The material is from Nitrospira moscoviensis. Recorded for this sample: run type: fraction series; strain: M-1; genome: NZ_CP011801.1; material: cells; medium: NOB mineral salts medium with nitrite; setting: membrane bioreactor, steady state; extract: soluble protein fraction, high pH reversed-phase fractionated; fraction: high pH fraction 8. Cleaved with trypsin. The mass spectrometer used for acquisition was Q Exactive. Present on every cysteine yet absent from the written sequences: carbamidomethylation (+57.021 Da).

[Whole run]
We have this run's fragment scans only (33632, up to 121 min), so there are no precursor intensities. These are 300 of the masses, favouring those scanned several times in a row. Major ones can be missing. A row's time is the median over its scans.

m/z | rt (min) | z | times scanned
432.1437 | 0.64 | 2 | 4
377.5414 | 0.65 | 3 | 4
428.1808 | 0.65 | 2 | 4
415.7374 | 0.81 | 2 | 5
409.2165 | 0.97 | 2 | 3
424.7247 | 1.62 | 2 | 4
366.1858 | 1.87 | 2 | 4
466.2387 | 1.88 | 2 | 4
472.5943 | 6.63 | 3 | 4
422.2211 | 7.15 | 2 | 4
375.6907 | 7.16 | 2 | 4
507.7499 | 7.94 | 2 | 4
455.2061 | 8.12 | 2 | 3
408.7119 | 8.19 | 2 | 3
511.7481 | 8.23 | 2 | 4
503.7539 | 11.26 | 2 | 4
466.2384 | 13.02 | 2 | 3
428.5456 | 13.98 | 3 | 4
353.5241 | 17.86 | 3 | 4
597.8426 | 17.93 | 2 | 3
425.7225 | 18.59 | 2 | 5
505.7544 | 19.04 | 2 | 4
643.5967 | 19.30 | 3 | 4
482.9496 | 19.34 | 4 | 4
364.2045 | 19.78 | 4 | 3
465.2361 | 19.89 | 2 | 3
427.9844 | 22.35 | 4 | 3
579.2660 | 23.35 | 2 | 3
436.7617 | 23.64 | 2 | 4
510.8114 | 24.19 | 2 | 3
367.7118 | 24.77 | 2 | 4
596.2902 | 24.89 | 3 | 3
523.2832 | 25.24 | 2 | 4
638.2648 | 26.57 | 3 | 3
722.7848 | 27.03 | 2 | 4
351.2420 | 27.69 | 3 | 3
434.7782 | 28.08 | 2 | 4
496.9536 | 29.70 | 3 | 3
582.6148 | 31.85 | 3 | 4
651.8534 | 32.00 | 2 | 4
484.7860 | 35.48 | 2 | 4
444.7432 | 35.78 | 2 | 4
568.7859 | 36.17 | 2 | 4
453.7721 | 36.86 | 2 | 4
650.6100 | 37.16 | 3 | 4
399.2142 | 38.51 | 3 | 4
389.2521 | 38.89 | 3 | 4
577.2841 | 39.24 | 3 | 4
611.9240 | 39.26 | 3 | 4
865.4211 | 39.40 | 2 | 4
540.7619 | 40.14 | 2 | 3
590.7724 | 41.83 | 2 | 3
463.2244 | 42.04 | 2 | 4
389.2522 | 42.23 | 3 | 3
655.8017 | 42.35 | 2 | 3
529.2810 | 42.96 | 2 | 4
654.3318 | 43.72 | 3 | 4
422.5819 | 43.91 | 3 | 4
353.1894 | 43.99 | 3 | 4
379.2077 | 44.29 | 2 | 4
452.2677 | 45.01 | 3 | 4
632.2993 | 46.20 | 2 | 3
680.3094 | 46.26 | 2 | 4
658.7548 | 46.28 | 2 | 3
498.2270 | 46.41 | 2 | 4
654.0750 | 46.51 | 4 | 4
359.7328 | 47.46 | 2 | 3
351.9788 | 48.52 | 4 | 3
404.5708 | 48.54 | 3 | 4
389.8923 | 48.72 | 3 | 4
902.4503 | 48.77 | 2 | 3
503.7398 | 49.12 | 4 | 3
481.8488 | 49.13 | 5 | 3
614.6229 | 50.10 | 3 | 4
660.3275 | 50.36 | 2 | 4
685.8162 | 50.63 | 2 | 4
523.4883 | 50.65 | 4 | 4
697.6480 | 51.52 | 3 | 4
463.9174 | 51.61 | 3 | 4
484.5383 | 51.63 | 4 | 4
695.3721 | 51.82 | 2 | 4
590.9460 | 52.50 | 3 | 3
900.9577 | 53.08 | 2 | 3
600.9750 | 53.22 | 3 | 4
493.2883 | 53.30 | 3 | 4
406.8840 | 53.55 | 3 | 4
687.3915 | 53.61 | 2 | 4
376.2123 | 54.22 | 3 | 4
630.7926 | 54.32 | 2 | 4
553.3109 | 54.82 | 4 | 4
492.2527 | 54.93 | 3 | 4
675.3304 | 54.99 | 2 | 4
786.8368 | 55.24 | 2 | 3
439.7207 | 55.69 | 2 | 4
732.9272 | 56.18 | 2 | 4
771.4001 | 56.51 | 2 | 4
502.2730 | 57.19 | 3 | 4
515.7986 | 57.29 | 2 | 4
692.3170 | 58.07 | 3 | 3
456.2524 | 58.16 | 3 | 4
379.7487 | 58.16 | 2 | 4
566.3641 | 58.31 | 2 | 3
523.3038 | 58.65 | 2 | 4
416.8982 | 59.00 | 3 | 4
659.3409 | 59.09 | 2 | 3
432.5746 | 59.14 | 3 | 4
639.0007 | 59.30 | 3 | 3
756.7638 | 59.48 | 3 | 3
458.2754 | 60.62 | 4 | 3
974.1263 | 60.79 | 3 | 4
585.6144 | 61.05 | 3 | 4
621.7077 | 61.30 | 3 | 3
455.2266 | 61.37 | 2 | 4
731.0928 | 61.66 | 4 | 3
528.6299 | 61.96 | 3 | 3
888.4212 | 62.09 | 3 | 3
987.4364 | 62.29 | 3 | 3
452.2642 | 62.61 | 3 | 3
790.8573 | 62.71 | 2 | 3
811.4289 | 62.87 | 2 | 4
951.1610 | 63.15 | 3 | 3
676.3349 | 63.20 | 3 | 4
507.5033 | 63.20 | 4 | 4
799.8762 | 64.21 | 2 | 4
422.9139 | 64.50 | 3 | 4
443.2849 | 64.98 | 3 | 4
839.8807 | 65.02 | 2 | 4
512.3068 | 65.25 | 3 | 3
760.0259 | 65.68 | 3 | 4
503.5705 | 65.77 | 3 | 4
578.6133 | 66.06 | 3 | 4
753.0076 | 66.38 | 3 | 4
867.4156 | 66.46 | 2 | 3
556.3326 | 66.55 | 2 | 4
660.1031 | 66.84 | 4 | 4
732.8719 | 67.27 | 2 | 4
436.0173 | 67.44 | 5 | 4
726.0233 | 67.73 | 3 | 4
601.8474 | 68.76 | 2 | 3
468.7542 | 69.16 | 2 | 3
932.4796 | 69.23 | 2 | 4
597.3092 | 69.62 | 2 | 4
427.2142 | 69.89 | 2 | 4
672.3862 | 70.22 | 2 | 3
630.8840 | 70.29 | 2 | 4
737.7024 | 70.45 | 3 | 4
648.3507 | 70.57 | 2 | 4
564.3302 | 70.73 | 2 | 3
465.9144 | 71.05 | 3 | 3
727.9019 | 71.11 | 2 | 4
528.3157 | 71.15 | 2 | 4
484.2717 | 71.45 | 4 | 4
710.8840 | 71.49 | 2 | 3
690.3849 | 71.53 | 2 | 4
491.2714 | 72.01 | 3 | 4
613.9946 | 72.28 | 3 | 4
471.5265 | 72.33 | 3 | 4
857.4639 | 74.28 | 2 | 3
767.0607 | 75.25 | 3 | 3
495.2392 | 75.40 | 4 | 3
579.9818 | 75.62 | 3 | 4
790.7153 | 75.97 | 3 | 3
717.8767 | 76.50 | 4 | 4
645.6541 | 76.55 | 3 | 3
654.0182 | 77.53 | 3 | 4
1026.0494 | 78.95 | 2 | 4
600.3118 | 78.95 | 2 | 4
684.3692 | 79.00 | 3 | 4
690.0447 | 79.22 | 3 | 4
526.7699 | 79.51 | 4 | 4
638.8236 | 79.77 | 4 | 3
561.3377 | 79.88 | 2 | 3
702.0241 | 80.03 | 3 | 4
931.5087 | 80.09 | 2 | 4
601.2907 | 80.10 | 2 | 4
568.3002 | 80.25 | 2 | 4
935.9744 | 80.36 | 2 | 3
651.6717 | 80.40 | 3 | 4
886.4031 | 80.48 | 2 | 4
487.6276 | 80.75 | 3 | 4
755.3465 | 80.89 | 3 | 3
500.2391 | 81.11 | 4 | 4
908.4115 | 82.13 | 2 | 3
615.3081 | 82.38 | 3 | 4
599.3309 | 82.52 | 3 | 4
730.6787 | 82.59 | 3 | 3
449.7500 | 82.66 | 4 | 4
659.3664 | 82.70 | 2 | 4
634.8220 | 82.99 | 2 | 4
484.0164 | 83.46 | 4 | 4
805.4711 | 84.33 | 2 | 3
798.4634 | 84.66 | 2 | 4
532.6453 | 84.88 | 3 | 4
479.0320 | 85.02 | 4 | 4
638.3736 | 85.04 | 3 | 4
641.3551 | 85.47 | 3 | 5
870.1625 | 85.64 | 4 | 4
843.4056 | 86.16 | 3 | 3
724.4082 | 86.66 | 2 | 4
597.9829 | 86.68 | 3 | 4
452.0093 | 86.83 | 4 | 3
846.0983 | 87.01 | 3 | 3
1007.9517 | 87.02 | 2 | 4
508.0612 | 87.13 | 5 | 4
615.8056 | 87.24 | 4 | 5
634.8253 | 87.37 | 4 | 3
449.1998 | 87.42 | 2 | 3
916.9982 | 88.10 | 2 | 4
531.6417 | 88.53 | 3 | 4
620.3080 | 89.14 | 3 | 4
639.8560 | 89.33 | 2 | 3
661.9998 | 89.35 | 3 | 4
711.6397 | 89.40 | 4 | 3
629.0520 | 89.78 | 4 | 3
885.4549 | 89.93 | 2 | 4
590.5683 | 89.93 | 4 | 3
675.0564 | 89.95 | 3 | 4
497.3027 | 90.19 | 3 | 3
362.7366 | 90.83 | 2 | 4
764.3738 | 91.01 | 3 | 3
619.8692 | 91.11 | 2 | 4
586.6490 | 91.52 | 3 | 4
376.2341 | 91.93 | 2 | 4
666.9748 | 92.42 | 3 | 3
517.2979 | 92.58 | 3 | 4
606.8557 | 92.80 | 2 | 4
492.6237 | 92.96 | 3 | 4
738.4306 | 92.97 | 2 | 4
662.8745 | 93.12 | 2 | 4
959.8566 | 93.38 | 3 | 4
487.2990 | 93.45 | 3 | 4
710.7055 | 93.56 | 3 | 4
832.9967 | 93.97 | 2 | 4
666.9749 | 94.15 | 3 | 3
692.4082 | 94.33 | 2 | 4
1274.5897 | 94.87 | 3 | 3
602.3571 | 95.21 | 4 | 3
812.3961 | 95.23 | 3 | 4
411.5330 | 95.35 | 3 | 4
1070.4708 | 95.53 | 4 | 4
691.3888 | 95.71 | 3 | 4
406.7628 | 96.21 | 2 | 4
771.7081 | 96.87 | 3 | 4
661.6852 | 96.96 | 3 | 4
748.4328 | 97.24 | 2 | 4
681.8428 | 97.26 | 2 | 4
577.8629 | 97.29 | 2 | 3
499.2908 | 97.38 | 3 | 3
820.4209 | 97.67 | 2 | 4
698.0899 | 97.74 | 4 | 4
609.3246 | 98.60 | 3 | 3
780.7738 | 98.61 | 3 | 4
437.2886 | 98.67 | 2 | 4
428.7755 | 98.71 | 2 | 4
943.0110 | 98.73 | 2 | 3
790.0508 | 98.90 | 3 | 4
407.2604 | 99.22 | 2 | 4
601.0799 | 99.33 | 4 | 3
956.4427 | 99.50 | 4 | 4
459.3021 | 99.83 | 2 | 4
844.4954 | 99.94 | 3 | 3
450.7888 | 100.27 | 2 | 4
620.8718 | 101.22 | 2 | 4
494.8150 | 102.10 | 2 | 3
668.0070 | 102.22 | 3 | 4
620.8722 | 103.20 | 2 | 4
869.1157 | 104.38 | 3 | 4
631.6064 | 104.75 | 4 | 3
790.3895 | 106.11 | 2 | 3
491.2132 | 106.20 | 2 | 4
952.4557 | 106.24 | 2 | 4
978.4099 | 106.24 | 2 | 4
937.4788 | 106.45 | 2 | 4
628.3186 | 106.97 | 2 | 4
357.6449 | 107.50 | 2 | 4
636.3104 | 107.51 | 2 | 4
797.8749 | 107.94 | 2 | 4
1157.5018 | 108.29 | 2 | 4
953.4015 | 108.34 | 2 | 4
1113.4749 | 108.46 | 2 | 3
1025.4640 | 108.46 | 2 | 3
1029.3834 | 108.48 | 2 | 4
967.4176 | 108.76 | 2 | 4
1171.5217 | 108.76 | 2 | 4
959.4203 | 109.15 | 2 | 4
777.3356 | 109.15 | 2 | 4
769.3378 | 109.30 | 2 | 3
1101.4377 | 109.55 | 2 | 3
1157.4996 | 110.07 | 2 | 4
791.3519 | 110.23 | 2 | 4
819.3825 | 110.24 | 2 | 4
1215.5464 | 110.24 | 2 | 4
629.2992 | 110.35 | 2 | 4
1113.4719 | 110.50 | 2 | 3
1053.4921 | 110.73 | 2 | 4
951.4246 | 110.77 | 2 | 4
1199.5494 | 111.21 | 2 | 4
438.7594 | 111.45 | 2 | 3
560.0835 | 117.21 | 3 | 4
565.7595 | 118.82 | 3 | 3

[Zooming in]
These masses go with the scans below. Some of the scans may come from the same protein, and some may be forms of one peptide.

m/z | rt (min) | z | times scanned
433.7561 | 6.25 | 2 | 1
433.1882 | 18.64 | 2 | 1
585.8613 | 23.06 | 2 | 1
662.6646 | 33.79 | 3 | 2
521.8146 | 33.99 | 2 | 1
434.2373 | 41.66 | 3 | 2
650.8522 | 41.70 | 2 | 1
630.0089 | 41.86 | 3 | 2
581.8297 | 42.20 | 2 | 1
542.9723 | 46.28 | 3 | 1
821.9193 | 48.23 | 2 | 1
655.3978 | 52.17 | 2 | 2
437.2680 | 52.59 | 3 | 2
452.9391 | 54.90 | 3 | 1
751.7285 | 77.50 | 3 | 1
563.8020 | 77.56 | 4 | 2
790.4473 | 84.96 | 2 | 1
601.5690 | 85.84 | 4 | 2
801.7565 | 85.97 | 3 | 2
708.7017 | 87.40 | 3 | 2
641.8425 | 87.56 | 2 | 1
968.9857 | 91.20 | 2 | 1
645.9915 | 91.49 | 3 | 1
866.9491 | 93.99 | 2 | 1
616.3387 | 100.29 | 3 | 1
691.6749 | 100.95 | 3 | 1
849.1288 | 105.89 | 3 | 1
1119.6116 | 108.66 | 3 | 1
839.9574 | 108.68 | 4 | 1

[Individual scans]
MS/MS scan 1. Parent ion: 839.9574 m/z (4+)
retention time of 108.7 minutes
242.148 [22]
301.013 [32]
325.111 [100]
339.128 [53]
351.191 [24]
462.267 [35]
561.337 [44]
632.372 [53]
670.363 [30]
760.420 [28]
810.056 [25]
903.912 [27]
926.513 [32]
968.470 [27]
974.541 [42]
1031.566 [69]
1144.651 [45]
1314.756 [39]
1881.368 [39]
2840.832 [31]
Peptide call: QPPPPGLVASCQEAGVIGVLAGIIGTIQATEALK with an M+1 precursor - 55% or none of these - 45%
Peak identities:
632.372	y6
760.420	y7
974.541	y9
1031.566	y10
1144.651	y11
1314.756	y13
670.363	b7-NH3
926.513	b10-H2O
242.148	IQ internal
462.267	PPPGL internal
561.337	PPPGLV internal

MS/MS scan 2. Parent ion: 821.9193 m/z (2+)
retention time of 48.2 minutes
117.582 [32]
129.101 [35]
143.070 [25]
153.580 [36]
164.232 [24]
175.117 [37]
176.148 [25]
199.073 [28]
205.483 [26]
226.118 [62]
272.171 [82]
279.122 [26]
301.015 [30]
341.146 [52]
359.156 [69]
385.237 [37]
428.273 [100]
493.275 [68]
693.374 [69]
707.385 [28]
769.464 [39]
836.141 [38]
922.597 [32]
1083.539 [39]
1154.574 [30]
Peptide call: AADTIADTDLIDRPR - 99%
Peak identities:
175.117	y1
272.171	y2
428.273	y3
769.464	y6
493.275	y8(2+)
693.374	y12(2+)
359.156	b4
1083.539	y9-NH3
1154.574	y10-NH3
341.146	b4-H2O

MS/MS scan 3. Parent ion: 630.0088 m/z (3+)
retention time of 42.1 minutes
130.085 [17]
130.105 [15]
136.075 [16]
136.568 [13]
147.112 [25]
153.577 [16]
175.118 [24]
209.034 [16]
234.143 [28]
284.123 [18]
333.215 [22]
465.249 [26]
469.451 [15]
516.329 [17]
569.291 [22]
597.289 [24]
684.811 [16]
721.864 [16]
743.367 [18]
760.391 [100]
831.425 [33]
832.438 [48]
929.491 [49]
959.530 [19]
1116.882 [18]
Peptide call: RVFIEDAKPGEEAIVSK - 99%
Peak identities:
147.112	y1
234.143	y2
333.215	y3
832.438	y8
929.491	y9
465.249	y9(2+)
516.329	b4
760.391	b6
831.425	b7
959.530	b8
721.864	b13(2+)
130.085	y1-NH3
743.367	b6-NH3
284.123	PGE internal
597.289	PGEEAI internal

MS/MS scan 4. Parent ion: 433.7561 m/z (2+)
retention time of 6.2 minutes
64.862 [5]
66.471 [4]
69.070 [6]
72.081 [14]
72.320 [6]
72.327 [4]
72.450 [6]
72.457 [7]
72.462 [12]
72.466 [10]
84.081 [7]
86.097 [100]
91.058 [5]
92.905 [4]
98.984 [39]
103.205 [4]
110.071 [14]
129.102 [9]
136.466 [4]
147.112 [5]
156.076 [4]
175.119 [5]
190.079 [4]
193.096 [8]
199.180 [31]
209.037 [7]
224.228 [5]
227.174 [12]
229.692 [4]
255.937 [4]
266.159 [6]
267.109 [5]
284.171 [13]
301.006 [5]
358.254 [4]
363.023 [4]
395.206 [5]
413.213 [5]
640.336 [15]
Peptide call: ILVQEHK - 95%
Peak identities:
147.112	y1
284.171	y2
413.213	y3
640.336	y5
227.174	b2
129.102	y1-H2O
266.159	y2-H2O
395.206	y3-H2O
199.180	a2
267.109	EH internal
72.081	Imm-V
84.081	Imm-K-NH3
86.097	Imm-L/I
110.071	Imm-H

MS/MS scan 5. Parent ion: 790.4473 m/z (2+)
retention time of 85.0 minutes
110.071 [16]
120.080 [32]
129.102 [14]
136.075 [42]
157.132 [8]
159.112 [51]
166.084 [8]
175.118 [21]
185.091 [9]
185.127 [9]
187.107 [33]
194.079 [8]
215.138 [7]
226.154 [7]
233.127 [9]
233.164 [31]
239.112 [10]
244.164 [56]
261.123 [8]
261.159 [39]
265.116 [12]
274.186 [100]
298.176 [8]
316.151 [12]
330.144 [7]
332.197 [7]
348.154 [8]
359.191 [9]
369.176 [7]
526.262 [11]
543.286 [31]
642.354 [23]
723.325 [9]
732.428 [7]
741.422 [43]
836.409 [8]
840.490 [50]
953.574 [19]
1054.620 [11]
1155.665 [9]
Peptide call: LFYTTLVVVPGDVR with an M+1 precursor - 99%
Peak identities:
175.118	y1
274.186	y2
543.286	y5
642.354	y6
741.422	y7
840.490	y8
953.574	y9
1054.620	y10
1155.665	y11
261.159	b2
526.262	y5-NH3
233.164	a2
215.138	TL internal
265.116	YT internal
369.176	VPGD internal
120.080	Imm-F
136.075	Imm-Y

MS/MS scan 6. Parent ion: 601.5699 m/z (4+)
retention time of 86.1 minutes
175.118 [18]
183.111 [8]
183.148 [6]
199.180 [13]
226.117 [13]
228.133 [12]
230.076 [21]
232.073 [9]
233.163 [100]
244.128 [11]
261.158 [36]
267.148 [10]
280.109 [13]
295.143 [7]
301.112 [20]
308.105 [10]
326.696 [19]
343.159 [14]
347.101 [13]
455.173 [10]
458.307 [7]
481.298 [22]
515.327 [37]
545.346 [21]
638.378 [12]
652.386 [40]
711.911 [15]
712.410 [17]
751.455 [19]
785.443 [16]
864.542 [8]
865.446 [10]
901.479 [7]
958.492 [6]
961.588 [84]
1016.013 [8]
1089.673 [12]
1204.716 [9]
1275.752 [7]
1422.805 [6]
Peptide call: FLINDACFFADKPLVHGGILR - 99%
Peak identities:
175.118	y1
458.307	y4
515.327	y5
652.386	y6
326.696	y6(2+)
751.455	y7
864.542	y8
961.588	y9
481.298	y9(2+)
545.346	y10(2+)
1204.716	y11
1275.752	y12
638.378	y12(2+)
1422.805	y13
711.911	y13(2+)
785.443	y14(2+)
958.492	y17(2+)
261.158	b2
233.163	a2
228.133	IN internal
230.076	ND internal
232.073	AC internal
244.128	DK internal
267.148	FF-CO internal
280.109	CF-CO internal
295.143	FF internal
301.112	NDA internal
308.105	CF internal
343.159	IND internal
347.101	DAC internal
455.173	CFF internal
712.410	y13(2+) iso1

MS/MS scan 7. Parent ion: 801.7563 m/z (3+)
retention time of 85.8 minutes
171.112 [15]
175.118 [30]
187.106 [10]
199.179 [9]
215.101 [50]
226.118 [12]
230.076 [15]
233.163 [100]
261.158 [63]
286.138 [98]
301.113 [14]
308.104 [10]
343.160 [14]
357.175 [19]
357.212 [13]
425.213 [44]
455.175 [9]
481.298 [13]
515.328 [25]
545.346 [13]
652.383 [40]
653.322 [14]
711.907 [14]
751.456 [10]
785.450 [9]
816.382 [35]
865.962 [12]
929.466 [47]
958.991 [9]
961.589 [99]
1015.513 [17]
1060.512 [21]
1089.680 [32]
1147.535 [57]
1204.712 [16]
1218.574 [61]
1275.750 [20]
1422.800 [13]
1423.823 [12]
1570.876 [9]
The same neutral mass as scan 6, in a different charge state and at about the same time. Shared peaks include that scan's y7, y9, y9(2+), y10(2+), y11, y12, y13(2+) and y14(2+).
Peptide call: FLINDACFFADKPLVHGGILR - 99%
Peak identities:
175.118	y1
515.328	y5
652.383	y6
751.456	y7
961.589	y9
481.298	y9(2+)
1089.680	y10
545.346	y10(2+)
1204.712	y11
1275.750	y12
711.907	y13(2+)
785.450	y14(2+)
1015.513	y18(2+)
261.158	b2
233.163	a2
171.112	GI internal
230.076	ND internal
301.113	NDA internal
308.104	CF internal
343.160	IND internal
455.175	CFF internal
Apparently also in the isolation window: VDAVASMLYLDYSR, 2+, precursor 801.89. Ions: b2 215.101, b3 286.138, y3 425.213, y5 653.322, y6 816.382, y7 929.466, y8 1060.512, y9 1147.535, y10 1218.574

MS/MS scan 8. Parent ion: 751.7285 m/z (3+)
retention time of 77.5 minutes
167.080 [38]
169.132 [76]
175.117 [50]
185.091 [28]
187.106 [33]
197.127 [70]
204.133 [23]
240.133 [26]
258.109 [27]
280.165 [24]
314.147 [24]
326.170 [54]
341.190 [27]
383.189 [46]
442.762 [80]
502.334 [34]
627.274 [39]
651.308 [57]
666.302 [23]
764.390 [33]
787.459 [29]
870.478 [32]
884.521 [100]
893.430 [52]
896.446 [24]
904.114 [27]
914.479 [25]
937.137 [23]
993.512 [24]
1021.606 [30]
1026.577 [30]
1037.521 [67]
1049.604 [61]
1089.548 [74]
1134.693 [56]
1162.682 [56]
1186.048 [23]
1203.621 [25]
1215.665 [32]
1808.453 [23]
Peptide call: MMNIHPSLLPSFPGLDVQKK with an M+1 precursor - 85% or none of these - 15%
Peak identities:
502.334	y4
787.459	y7
884.521	y8
442.762	y8(2+)
1215.665	y11
627.274	b5
1037.521	b9
383.189	PGLD internal

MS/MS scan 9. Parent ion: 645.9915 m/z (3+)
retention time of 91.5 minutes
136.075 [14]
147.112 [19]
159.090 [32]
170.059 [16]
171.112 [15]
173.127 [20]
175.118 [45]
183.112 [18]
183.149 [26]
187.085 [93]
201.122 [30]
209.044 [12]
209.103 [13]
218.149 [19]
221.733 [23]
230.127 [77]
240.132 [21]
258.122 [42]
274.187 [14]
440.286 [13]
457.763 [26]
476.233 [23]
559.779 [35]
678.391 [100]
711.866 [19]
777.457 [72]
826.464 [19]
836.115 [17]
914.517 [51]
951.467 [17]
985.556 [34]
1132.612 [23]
Peptide call: AWGSLSSDFAHVGGLLYR - 90%
Peak identities:
175.118	y1
678.391	y6
777.457	y7
914.517	y8
457.763	y8(2+)
985.556	y9
1132.612	y10
258.122	b2
230.127	a2
171.112	GL internal
173.127	SL-CO internal
183.112	SL-H2O internal
201.122	SL internal
209.103	AH internal
136.075	Imm-Y
159.090	Imm-W

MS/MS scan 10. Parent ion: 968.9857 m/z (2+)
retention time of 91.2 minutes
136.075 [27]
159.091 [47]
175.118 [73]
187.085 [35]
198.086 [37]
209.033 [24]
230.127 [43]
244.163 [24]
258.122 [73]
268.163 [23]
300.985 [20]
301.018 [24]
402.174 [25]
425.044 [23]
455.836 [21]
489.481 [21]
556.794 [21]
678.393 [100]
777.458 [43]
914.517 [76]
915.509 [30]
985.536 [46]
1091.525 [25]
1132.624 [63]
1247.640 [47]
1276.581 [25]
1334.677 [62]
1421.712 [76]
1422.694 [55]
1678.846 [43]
Peptide call: AWGSLSSDFAHVGGLLYR with an M+1 precursor - 99%
Peak identities:
175.118	y1
678.393	y6
777.458	y7
914.517	y8
1132.624	y10
1247.640	y11
1334.677	y12
1421.712	y13
1678.846	y16
258.122	b2
402.174	b4
230.127	a2
136.075	Imm-Y
159.091	Imm-W

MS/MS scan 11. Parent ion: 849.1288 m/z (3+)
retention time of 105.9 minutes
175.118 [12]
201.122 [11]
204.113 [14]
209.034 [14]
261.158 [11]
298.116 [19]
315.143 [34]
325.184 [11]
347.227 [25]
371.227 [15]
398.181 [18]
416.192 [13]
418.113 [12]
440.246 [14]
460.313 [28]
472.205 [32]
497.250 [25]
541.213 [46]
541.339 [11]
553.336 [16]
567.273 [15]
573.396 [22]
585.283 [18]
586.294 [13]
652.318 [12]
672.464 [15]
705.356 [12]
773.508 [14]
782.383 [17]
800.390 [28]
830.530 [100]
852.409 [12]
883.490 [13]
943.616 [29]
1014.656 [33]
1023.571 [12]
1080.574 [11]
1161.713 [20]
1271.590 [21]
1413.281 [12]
Peptide call: WQTVSPTPTSGELFALGTVLLSLK - 99%
Peak identities:
347.227	y3
460.313	y4
573.396	y5
672.464	y6
773.508	y7
830.530	y8
943.616	y9
1014.656	y10
1161.713	y11
315.143	b2
416.192	b3
800.390	b7
1271.590	b12
298.116	b2-NH3
398.181	b3-H2O
497.250	b4-H2O
782.383	b7-H2O
201.122	TV internal
261.158	LF internal
371.227	LGTV internal
472.205	PTSGE internal
585.283	PTSGEL internal

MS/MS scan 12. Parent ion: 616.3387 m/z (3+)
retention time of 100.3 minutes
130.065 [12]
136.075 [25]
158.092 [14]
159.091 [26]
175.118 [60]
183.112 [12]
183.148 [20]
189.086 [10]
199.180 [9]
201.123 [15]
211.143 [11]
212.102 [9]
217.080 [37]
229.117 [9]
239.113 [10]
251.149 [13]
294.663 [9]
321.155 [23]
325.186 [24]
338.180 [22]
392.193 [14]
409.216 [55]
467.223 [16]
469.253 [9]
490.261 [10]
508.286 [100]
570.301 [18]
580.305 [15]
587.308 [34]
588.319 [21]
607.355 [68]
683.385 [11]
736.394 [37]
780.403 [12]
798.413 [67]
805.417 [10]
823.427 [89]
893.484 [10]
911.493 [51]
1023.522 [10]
Peptide call: FALHTLDLLSEVVAYR - 99%
Peak identities:
175.118	y1
338.180	y2
409.216	y3
508.286	y4
607.355	y5
736.394	y6
823.427	y7
469.253	b4
570.301	b5
683.385	b6
798.413	b7
911.493	b8
158.092	y1-NH3
321.155	y2-NH3
392.193	y3-NH3
805.417	y7-H2O
780.403	b7-H2O
893.484	b8-H2O
183.112	LS-H2O internal
189.086	SE-CO internal
201.123	LS internal
217.080	SE internal
229.117	LD internal
239.113	HT internal
251.149	LH internal
467.223	HTLD internal
136.075	Imm-Y

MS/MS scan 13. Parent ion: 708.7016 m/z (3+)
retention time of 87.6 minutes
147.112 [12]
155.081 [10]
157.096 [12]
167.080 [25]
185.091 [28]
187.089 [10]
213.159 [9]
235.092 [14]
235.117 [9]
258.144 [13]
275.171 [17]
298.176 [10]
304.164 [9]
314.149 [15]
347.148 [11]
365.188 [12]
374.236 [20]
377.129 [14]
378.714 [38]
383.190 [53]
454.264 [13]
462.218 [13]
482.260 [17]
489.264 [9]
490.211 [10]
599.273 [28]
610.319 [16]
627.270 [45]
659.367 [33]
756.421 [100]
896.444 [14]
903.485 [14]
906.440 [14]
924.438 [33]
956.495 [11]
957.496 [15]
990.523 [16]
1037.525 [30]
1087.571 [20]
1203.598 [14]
Peptide call: MMNIHPSLLPSFPGLDVQK - 99%
Peak identities:
147.112	y1
275.171	y2
374.236	y3
489.264	y4
659.367	y6
756.421	y7
378.714	y7(2+)
903.485	y8
990.523	y9
1087.571	y10
377.129	b3
490.211	b4
627.270	b5
924.438	b8
1037.525	b9
258.144	y2-NH3
1203.598	b11-H2O
235.092	a2
462.218	a4
599.273	a5
896.444	a8
155.081	PG internal
157.096	PS-CO internal
167.080	PS-H2O internal
185.091	PS internal
235.117	HP internal
298.176	PSL internal
365.188	NIH internal
383.190	PGLD internal
482.260	PGLDV internal
610.319	PGLDVQ internal

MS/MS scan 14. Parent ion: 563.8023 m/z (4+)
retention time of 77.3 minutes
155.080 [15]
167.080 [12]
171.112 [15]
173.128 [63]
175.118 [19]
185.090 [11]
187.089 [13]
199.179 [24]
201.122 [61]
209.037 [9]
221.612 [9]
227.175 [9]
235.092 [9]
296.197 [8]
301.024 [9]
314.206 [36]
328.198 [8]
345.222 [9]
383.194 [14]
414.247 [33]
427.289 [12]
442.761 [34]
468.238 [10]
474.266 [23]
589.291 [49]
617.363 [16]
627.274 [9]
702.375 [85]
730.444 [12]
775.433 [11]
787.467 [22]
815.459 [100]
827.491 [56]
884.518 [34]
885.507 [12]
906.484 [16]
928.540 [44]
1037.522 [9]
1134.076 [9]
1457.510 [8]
Relative to scan 13, this peptide measures about 128.10 Da heavier. Recurring here: scan 13's b5 and b9. Moved by the same mass, divided by the ion's charge: that scan's y4 to 617.363 (y5 here), y6 to 787.467 (y7 here), y7 to 884.518 (y8 here), y7(2+) to 442.761 (y8(2+) here).
Peptide call: MMNIHPSLLPSFPGLDVQKK - 90%
Peak identities:
617.363	y5
730.444	y6
787.467	y7
884.518	y8
442.761	y8(2+)
627.274	b5
1037.522	b9
235.092	a2

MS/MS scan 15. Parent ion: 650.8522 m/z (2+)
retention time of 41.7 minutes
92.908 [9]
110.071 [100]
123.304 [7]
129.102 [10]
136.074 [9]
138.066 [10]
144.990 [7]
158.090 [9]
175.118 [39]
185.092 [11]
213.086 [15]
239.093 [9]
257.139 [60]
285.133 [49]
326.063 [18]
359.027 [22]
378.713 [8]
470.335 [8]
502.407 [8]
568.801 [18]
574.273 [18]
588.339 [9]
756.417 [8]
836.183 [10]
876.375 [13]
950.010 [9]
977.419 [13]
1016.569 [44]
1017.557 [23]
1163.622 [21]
Peptide call: HFSLIDEVGKR - 90%
Peak identities:
175.118	y1
588.339	y5
1016.569	y9
285.133	b2
158.090	y1-NH3
257.139	a2
110.071	Imm-H

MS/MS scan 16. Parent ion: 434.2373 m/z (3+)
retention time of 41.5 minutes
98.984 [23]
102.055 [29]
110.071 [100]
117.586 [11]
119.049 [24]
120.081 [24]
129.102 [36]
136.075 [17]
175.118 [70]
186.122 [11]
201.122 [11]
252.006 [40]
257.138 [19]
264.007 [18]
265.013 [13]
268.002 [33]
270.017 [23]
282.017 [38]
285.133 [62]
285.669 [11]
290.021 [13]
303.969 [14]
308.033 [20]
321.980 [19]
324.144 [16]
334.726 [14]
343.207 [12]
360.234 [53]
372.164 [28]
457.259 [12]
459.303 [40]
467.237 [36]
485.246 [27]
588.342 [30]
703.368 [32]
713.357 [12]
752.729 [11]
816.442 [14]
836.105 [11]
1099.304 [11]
Same neutral mass as scan 15, at another charge and at about the same time. The peaks in common include that scan's b2, y1 and y5.
Peptide call: HFSLIDEVGKR - 99%
Peak identities:
175.118	y1
360.234	y3
459.303	y4
588.342	y5
703.368	y6
285.133	b2
372.164	b3
485.246	b4
713.357	b6
343.207	y3-NH3
285.669	y5-H2O(2+)
467.237	b4-H2O
257.138	a2
186.122	GK internal
201.122	SL internal
102.055	Imm-E
110.071	Imm-H
120.081	Imm-F

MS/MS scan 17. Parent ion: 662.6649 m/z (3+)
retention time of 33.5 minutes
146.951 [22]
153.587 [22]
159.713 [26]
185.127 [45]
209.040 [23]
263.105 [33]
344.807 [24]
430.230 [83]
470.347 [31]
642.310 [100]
Peptide call: IAMHLANQHQTVPDGPEK - 60% or none of these - 40%
Peak identities:
430.230	y4
642.310	y6
185.127	b2

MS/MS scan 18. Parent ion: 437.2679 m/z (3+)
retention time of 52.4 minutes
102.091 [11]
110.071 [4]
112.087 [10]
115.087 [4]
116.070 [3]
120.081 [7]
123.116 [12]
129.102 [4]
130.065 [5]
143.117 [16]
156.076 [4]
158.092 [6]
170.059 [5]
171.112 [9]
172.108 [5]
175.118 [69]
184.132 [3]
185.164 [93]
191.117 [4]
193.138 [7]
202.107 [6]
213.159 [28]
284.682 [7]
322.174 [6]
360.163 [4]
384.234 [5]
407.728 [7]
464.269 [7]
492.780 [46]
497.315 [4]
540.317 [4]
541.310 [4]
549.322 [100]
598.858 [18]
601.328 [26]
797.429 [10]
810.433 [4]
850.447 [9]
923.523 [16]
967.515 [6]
Peptide call: LVLGIGRPLTDR - 99%
Peak identities:
175.118	y1
601.328	y5
407.728	y7(2+)
464.269	y8(2+)
492.780	y9(2+)
549.322	y10(2+)
598.858	y11(2+)
213.159	b2
158.092	y1-NH3
797.429	y7-NH3
540.317	y10-H2O(2+)
185.164	a2
143.117	LG-CO internal
171.112	LG internal
384.234	GIGR internal
112.087	Imm-R-NH3

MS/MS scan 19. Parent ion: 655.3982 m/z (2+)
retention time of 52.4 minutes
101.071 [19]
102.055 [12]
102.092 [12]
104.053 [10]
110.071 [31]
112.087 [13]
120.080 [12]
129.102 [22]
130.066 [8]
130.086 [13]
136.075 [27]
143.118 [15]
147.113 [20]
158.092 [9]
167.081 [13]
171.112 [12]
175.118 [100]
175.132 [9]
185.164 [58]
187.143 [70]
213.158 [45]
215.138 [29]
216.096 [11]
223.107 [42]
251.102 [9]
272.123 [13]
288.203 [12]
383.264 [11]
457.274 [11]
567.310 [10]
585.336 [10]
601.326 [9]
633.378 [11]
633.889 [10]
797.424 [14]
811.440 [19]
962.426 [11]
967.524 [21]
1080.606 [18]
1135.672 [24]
The same neutral mass as scan 18, in a different charge state and at about the same time. Recurring here: that scan's b2, y1 and y5.
Peptide call: LVLGIGRPLTDR - 90%
Peak identities:
175.118	y1
601.326	y5
213.158	b2
383.264	b4
1135.672	b11
158.092	y1-NH3
797.424	y7-NH3
967.524	y9-NH3
1080.606	y10-NH3
185.164	a2
112.087	Imm-R-NH3

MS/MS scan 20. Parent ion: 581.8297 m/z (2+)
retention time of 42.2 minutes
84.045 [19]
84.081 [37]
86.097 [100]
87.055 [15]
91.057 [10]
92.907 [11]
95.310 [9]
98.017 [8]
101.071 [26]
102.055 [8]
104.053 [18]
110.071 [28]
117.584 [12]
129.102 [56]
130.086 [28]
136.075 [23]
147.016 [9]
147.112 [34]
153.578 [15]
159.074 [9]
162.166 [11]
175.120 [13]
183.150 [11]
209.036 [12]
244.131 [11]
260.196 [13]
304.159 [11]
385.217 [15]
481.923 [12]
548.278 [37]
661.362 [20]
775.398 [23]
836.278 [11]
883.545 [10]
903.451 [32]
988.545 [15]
Peptide call: RLDYLNQLK - 99%
Peak identities:
147.112	y1
260.196	y2
385.217	b3
548.278	b4
661.362	b5
775.398	b6
903.451	b7
129.102	y1-H2O
130.086	y1-NH3
988.545	y8-H2O
84.045	Imm-Q-NH3
84.081	Imm-K-NH3
86.097	Imm-L/I
87.055	Imm-N
101.071	Imm-Q
136.075	Imm-Y

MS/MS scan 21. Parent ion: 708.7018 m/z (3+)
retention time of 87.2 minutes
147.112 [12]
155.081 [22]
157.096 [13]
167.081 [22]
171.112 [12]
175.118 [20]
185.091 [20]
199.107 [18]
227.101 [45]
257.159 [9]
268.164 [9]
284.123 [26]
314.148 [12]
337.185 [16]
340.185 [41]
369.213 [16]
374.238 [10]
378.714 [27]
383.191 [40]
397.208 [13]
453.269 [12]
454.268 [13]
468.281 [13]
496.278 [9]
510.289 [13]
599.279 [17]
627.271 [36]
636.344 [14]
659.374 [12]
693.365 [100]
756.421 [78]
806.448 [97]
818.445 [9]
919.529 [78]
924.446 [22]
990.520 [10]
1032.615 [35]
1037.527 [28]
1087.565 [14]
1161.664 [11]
Same precursor as scan 13 and at about the same time. The peaks in common include that scan's b9, y1, y3, y6, y7, y7(2+), y9 and y10.
Peptide call: MMNIHPSLLPSFPGLDVQK - 90%
Peak identities:
147.112	y1
374.238	y3
659.374	y6
756.421	y7
378.714	y7(2+)
990.520	y9
1087.565	y10
627.271	b5
924.446	b8
1037.527	b9
257.159	y2-H2O
599.279	a5
268.164	PGL internal
Apparently also in the isolation window: VGPELLIGSNIFR, 2+, precursor 707.90. Ions: b2 157.096, y1 175.118, b4 383.191, y5 636.344, y6 693.365, y7 806.448, y8 919.529, y9 1032.615, y10 1161.664

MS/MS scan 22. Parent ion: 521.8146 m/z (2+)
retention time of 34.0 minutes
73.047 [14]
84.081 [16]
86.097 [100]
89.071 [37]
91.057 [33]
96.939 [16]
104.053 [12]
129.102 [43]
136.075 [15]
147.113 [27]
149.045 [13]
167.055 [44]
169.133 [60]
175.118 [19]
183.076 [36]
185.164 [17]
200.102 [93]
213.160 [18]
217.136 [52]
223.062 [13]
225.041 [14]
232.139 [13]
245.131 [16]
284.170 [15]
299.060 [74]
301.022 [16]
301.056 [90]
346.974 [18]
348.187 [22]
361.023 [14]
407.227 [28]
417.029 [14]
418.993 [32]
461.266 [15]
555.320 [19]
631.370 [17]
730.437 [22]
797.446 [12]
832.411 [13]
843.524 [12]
Peptide call: AQIVAVISNK - 99%
Peak identities:
147.113	y1
348.187	y3
461.266	y4
631.370	y6
730.437	y7
843.524	y8
200.102	b2
129.102	y1-H2O
183.076	b2-NH3
84.081	Imm-K-NH3
86.097	Imm-L/I

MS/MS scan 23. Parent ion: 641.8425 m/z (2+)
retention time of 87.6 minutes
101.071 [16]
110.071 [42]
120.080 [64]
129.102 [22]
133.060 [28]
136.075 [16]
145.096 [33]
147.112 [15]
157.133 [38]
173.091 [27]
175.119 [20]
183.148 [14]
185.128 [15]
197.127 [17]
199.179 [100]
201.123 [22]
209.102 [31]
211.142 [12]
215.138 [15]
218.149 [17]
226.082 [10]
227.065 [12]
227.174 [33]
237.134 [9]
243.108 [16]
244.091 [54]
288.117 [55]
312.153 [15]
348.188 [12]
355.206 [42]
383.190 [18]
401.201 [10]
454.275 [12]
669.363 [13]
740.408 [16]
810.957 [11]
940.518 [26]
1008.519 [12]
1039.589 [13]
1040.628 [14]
Peptide call: DQVSLAYLFAR - 99%
Peak identities:
175.119	y1
669.363	y5
740.408	y6
940.518	y8
1039.589	y9
244.091	b2
226.082	b2-H2O
227.065	b2-NH3
348.188	LAY internal
101.071	Imm-Q
120.080	Imm-F
136.075	Imm-Y

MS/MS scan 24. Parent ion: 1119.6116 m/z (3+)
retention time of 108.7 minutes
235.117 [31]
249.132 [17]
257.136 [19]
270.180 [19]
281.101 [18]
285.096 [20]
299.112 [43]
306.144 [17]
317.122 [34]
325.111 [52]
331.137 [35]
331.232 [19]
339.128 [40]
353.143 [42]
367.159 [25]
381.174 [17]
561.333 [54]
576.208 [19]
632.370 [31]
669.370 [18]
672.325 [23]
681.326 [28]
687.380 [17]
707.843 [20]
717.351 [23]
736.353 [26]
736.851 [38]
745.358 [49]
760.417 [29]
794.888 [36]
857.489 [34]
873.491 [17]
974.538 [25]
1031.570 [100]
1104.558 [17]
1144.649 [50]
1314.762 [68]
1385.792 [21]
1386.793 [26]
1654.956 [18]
Peptide call: QPPPPGLVASCQEAGVIGVLAGIIGTIQATEALK with an M+1 precursor - 90%
Peak identities:
331.232	y3
561.333	y5
632.370	y6
760.417	y7
873.491	y8
974.538	y9
1031.570	y10
1144.649	y11
1314.762	y13
1385.792	y14
1654.956	y17
687.380	b7
857.489	b9
1104.558	b11
306.144	b3-NH3
669.370	b7-H2O
270.180	GLV internal
1386.793	y14 iso1

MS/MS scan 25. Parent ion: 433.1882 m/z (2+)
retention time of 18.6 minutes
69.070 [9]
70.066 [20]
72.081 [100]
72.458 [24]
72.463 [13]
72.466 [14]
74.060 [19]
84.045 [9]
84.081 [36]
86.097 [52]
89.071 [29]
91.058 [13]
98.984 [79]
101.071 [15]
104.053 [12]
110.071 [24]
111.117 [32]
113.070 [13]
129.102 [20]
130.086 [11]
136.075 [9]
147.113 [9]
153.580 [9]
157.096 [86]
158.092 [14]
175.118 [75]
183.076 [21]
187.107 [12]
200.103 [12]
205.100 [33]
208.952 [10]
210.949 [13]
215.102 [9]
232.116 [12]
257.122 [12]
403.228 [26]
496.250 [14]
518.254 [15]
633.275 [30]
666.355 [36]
Peptide call: TMDDLDR - 98%
Peak identities:
175.118	y1
403.228	y3
518.254	y4
633.275	y5
158.092	y1-NH3
74.060	a1
205.100	a2
86.097	Imm-L/I
104.053	Imm-M

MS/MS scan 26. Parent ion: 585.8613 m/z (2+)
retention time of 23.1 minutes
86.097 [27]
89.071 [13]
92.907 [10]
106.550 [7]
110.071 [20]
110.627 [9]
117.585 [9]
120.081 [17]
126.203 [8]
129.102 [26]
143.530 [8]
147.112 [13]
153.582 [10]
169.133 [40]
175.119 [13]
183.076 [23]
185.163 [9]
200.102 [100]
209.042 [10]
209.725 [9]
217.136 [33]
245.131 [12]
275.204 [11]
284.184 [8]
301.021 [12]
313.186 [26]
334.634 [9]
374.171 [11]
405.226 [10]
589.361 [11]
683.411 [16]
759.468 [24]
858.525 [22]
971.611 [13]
Against scan 22, the neutral mass is about 128.09 Da heavier. The peaks in common include that scan's b2 and y1. Shifted by that mass: that scan's y4 to 589.361 (y5 here), y6 to 759.468 (y7 here), y7 to 858.525 (y8 here), y8 to 971.611 (y9 here).
Peptide call: AQIVAVISNKK - 99%
Peak identities:
147.112	y1
275.204	y2
589.361	y5
759.468	y7
858.525	y8
971.611	y9
200.102	b2
313.186	b3
129.102	y1-H2O
183.076	b2-NH3
86.097	Imm-L/I

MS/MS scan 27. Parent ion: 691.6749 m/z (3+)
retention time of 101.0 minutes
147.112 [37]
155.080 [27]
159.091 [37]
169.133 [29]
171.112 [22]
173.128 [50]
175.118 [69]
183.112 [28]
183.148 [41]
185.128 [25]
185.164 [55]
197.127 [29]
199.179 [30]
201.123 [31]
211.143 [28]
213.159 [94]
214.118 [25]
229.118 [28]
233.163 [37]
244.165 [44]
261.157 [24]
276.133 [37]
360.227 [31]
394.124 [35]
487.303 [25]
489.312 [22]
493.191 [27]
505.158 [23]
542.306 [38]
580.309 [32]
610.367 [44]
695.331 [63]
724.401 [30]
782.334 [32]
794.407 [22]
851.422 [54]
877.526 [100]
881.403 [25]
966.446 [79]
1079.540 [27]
Peptide call: IFQDYDVIIDGVDNFTAK - 99%
Peak identities:
147.112	y1
580.309	y5
695.331	y6
794.407	y7
851.422	y8
966.446	y9
1079.540	y10
261.157	b2
782.334	b6
881.403	b7
201.123	y2-NH3
233.163	a2
394.124	DYD internal
493.191	DYDV internal

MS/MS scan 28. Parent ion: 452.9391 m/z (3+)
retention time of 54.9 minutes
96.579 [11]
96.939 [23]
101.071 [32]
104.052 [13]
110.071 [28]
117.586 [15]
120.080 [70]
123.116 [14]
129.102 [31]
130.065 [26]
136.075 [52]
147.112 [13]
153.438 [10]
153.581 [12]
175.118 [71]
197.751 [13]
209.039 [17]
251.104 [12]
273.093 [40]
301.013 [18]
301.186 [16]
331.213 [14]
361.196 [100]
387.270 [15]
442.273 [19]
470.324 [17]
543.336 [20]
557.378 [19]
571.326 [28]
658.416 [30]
Peptide call: RGFPLQTGIVIR - 99%
Peak identities:
175.118	y1
387.270	y3
557.378	y5
658.416	y6
361.196	b3
571.326	b5
543.336	a5
101.071	Imm-Q
120.080	Imm-F

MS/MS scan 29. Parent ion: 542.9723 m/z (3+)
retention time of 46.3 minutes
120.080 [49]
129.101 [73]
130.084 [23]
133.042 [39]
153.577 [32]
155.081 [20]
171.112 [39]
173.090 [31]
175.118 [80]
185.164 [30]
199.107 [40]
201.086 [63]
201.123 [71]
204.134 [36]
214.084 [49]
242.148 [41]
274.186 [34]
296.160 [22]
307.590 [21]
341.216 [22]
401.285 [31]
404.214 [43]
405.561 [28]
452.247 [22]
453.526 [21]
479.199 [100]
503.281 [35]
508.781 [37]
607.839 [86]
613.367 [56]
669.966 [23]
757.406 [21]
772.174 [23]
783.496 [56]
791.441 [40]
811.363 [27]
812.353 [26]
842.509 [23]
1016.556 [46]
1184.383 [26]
Peptide call: EAIVPTSSTKPDLLR - 99%
Peak identities:
175.118	y1
401.285	y3
613.367	y5
842.509	y7
1016.556	y9
508.781	y9(2+)
607.839	y11(2+)
201.086	b2
296.160	b3-H2O
173.090	a2
404.214	SSTK internal

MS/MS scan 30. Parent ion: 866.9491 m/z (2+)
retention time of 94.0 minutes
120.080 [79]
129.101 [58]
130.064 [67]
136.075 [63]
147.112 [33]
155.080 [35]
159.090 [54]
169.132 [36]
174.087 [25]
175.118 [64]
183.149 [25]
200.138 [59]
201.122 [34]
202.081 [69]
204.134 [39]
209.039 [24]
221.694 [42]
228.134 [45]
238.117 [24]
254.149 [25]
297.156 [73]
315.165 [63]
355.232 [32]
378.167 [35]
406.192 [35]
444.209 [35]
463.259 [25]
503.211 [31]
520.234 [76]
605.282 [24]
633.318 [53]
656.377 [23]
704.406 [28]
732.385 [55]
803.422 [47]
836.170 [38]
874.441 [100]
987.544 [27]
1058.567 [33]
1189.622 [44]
Peptide call: NSIEVMALAAVINSDGK with an M+1 precursor - 99%
Peak identities:
147.112	y1
204.134	y2
406.192	y4
520.234	y5
633.318	y6
732.385	y7
803.422	y8
987.544	y10
1189.622	y12
202.081	b2
315.165	b3
444.209	b4
129.101	y1-H2O
503.211	y5-NH3
297.156	b3-H2O
174.087	a2
200.138	IN-CO internal
201.122	SI internal
228.134	IN internal
355.232	LAAV internal

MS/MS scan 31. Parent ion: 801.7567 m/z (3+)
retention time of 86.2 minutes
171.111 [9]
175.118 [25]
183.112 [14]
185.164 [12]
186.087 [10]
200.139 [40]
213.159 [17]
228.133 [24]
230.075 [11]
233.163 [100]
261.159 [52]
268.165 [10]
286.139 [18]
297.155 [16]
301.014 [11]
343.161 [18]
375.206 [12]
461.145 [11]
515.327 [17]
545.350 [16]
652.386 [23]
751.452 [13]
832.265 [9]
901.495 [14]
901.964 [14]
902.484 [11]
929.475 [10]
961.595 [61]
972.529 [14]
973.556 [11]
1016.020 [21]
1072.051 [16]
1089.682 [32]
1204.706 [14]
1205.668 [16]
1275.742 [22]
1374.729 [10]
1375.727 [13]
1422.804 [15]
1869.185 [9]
The same precursor as scan 7 and at about the same time. Shared peaks include scan 7's y5, y6, y7, y9, y10, y10(2+), y11 and y12.
Peptide call: FLINDACFFADKPLVHGGILR - 99%
Peak identities:
175.118	y1
515.327	y5
652.386	y6
751.452	y7
961.595	y9
1089.682	y10
545.350	y10(2+)
1204.706	y11
1275.742	y12
1422.804	y13
1072.051	y19(2+)
261.159	b2
233.163	a2
171.111	GI internal
185.164	LV-CO internal
200.139	IN-CO internal
213.159	LV internal
228.133	IN internal
230.075	ND internal
343.161	IND internal
461.145	NDAC internal

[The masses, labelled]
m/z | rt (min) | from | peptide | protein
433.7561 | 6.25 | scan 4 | ILVQEHK | purN
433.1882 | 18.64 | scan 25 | TMDDLDR | Farnesyl-diphosphate farnesyltransferase (A0A0K2G9E9)
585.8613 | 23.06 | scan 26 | AQIVAVISNKK | purN
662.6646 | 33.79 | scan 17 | IAMHLANQHQTVPDGPEK (uncertain) | purN, if the peptide is right
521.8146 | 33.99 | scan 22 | AQIVAVISNK | purN
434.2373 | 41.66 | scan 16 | HFSLIDEVGKR | purN
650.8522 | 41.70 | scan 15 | HFSLIDEVGKR | purN
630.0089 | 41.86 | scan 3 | RVFIEDAKPGEEAIVSK | purN
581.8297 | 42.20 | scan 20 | RLDYLNQLK | Farnesyl-diphosphate farnesyltransferase (A0A0K2G9E9)
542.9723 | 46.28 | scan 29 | EAIVPTSSTKPDLLR | Farnesyl-diphosphate farnesyltransferase (A0A0K2G9E9)
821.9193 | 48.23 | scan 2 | AADTIADTDLIDRPR | Farnesyl-diphosphate farnesyltransferase (A0A0K2G9E9)
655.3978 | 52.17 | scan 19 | LVLGIGRPLTDR | thiF
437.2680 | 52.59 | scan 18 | LVLGIGRPLTDR | thiF
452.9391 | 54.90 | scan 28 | RGFPLQTGIVIR | purN
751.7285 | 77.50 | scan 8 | MMNIHPSLLPSFPGLDVQKK with an M+1 precursor | purN
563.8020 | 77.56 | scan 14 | MMNIHPSLLPSFPGLDVQKK | purN
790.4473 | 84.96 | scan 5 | LFYTTLVVVPGDVR with an M+1 precursor | Farnesyl-diphosphate farnesyltransferase (A0A0K2G9E9)
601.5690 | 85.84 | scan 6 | FLINDACFFADKPLVHGGILR | thiF
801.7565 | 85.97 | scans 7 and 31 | FLINDACFFADKPLVHGGILR | thiF
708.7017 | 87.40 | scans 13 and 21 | MMNIHPSLLPSFPGLDVQK | purN
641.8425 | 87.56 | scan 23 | DQVSLAYLFAR | Farnesyl-diphosphate farnesyltransferase (A0A0K2G9E9)
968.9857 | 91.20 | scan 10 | AWGSLSSDFAHVGGLLYR with an M+1 precursor | purN
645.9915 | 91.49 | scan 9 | AWGSLSSDFAHVGGLLYR | purN
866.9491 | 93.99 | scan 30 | NSIEVMALAAVINSDGK with an M+1 precursor | purN
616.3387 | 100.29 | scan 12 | FALHTLDLLSEVVAYR | purN
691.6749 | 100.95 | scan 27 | IFQDYDVIIDGVDNFTAK | thiF
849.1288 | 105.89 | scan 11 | WQTVSPTPTSGELFALGTVLLSLK | purN
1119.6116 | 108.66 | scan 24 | QPPPPGLVASCQEAGVIGVLAGIIGTIQATEALK with an M+1 precursor | thiF
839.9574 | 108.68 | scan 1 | QPPPPGLVASCQEAGVIGVLAGIIGTIQATEALK with an M+1 precursor (uncertain) | thiF, if the peptide is right

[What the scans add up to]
- Scans 2, 5, 20, 23, 25 and 29: 6 peptides of Farnesyl-diphosphate farnesyltransferase (NITMOv2_1134, A0A0K2G9E9). These scans cover residues 4-18, 27-75 and 160-166 of its 352 residues.
- Scans 3, 4, 8, 9, 10, 11, 12, 13, 14, 15, 16, 21, 22, 26, 28 and 30: 12 peptides of Phosphoribosylglycinamide formyltransferase (purN, A0A0K2G999). These scans cover residues 36-46, 116-135, 181-187, 207-223, 246-256, 296-324, 357-374 and 376-415 of its 459 residues. Scan 17 may belong here too.
- Scans 6, 7, 18, 19, 24, 27 and 31: 4 peptides of Molybdopterin-synthase adenylyltransferase (thiF, A0A0K2GCY6). These scans cover residues 117-155 and 177-222 of its 273 residues. Scan 1 may belong here too.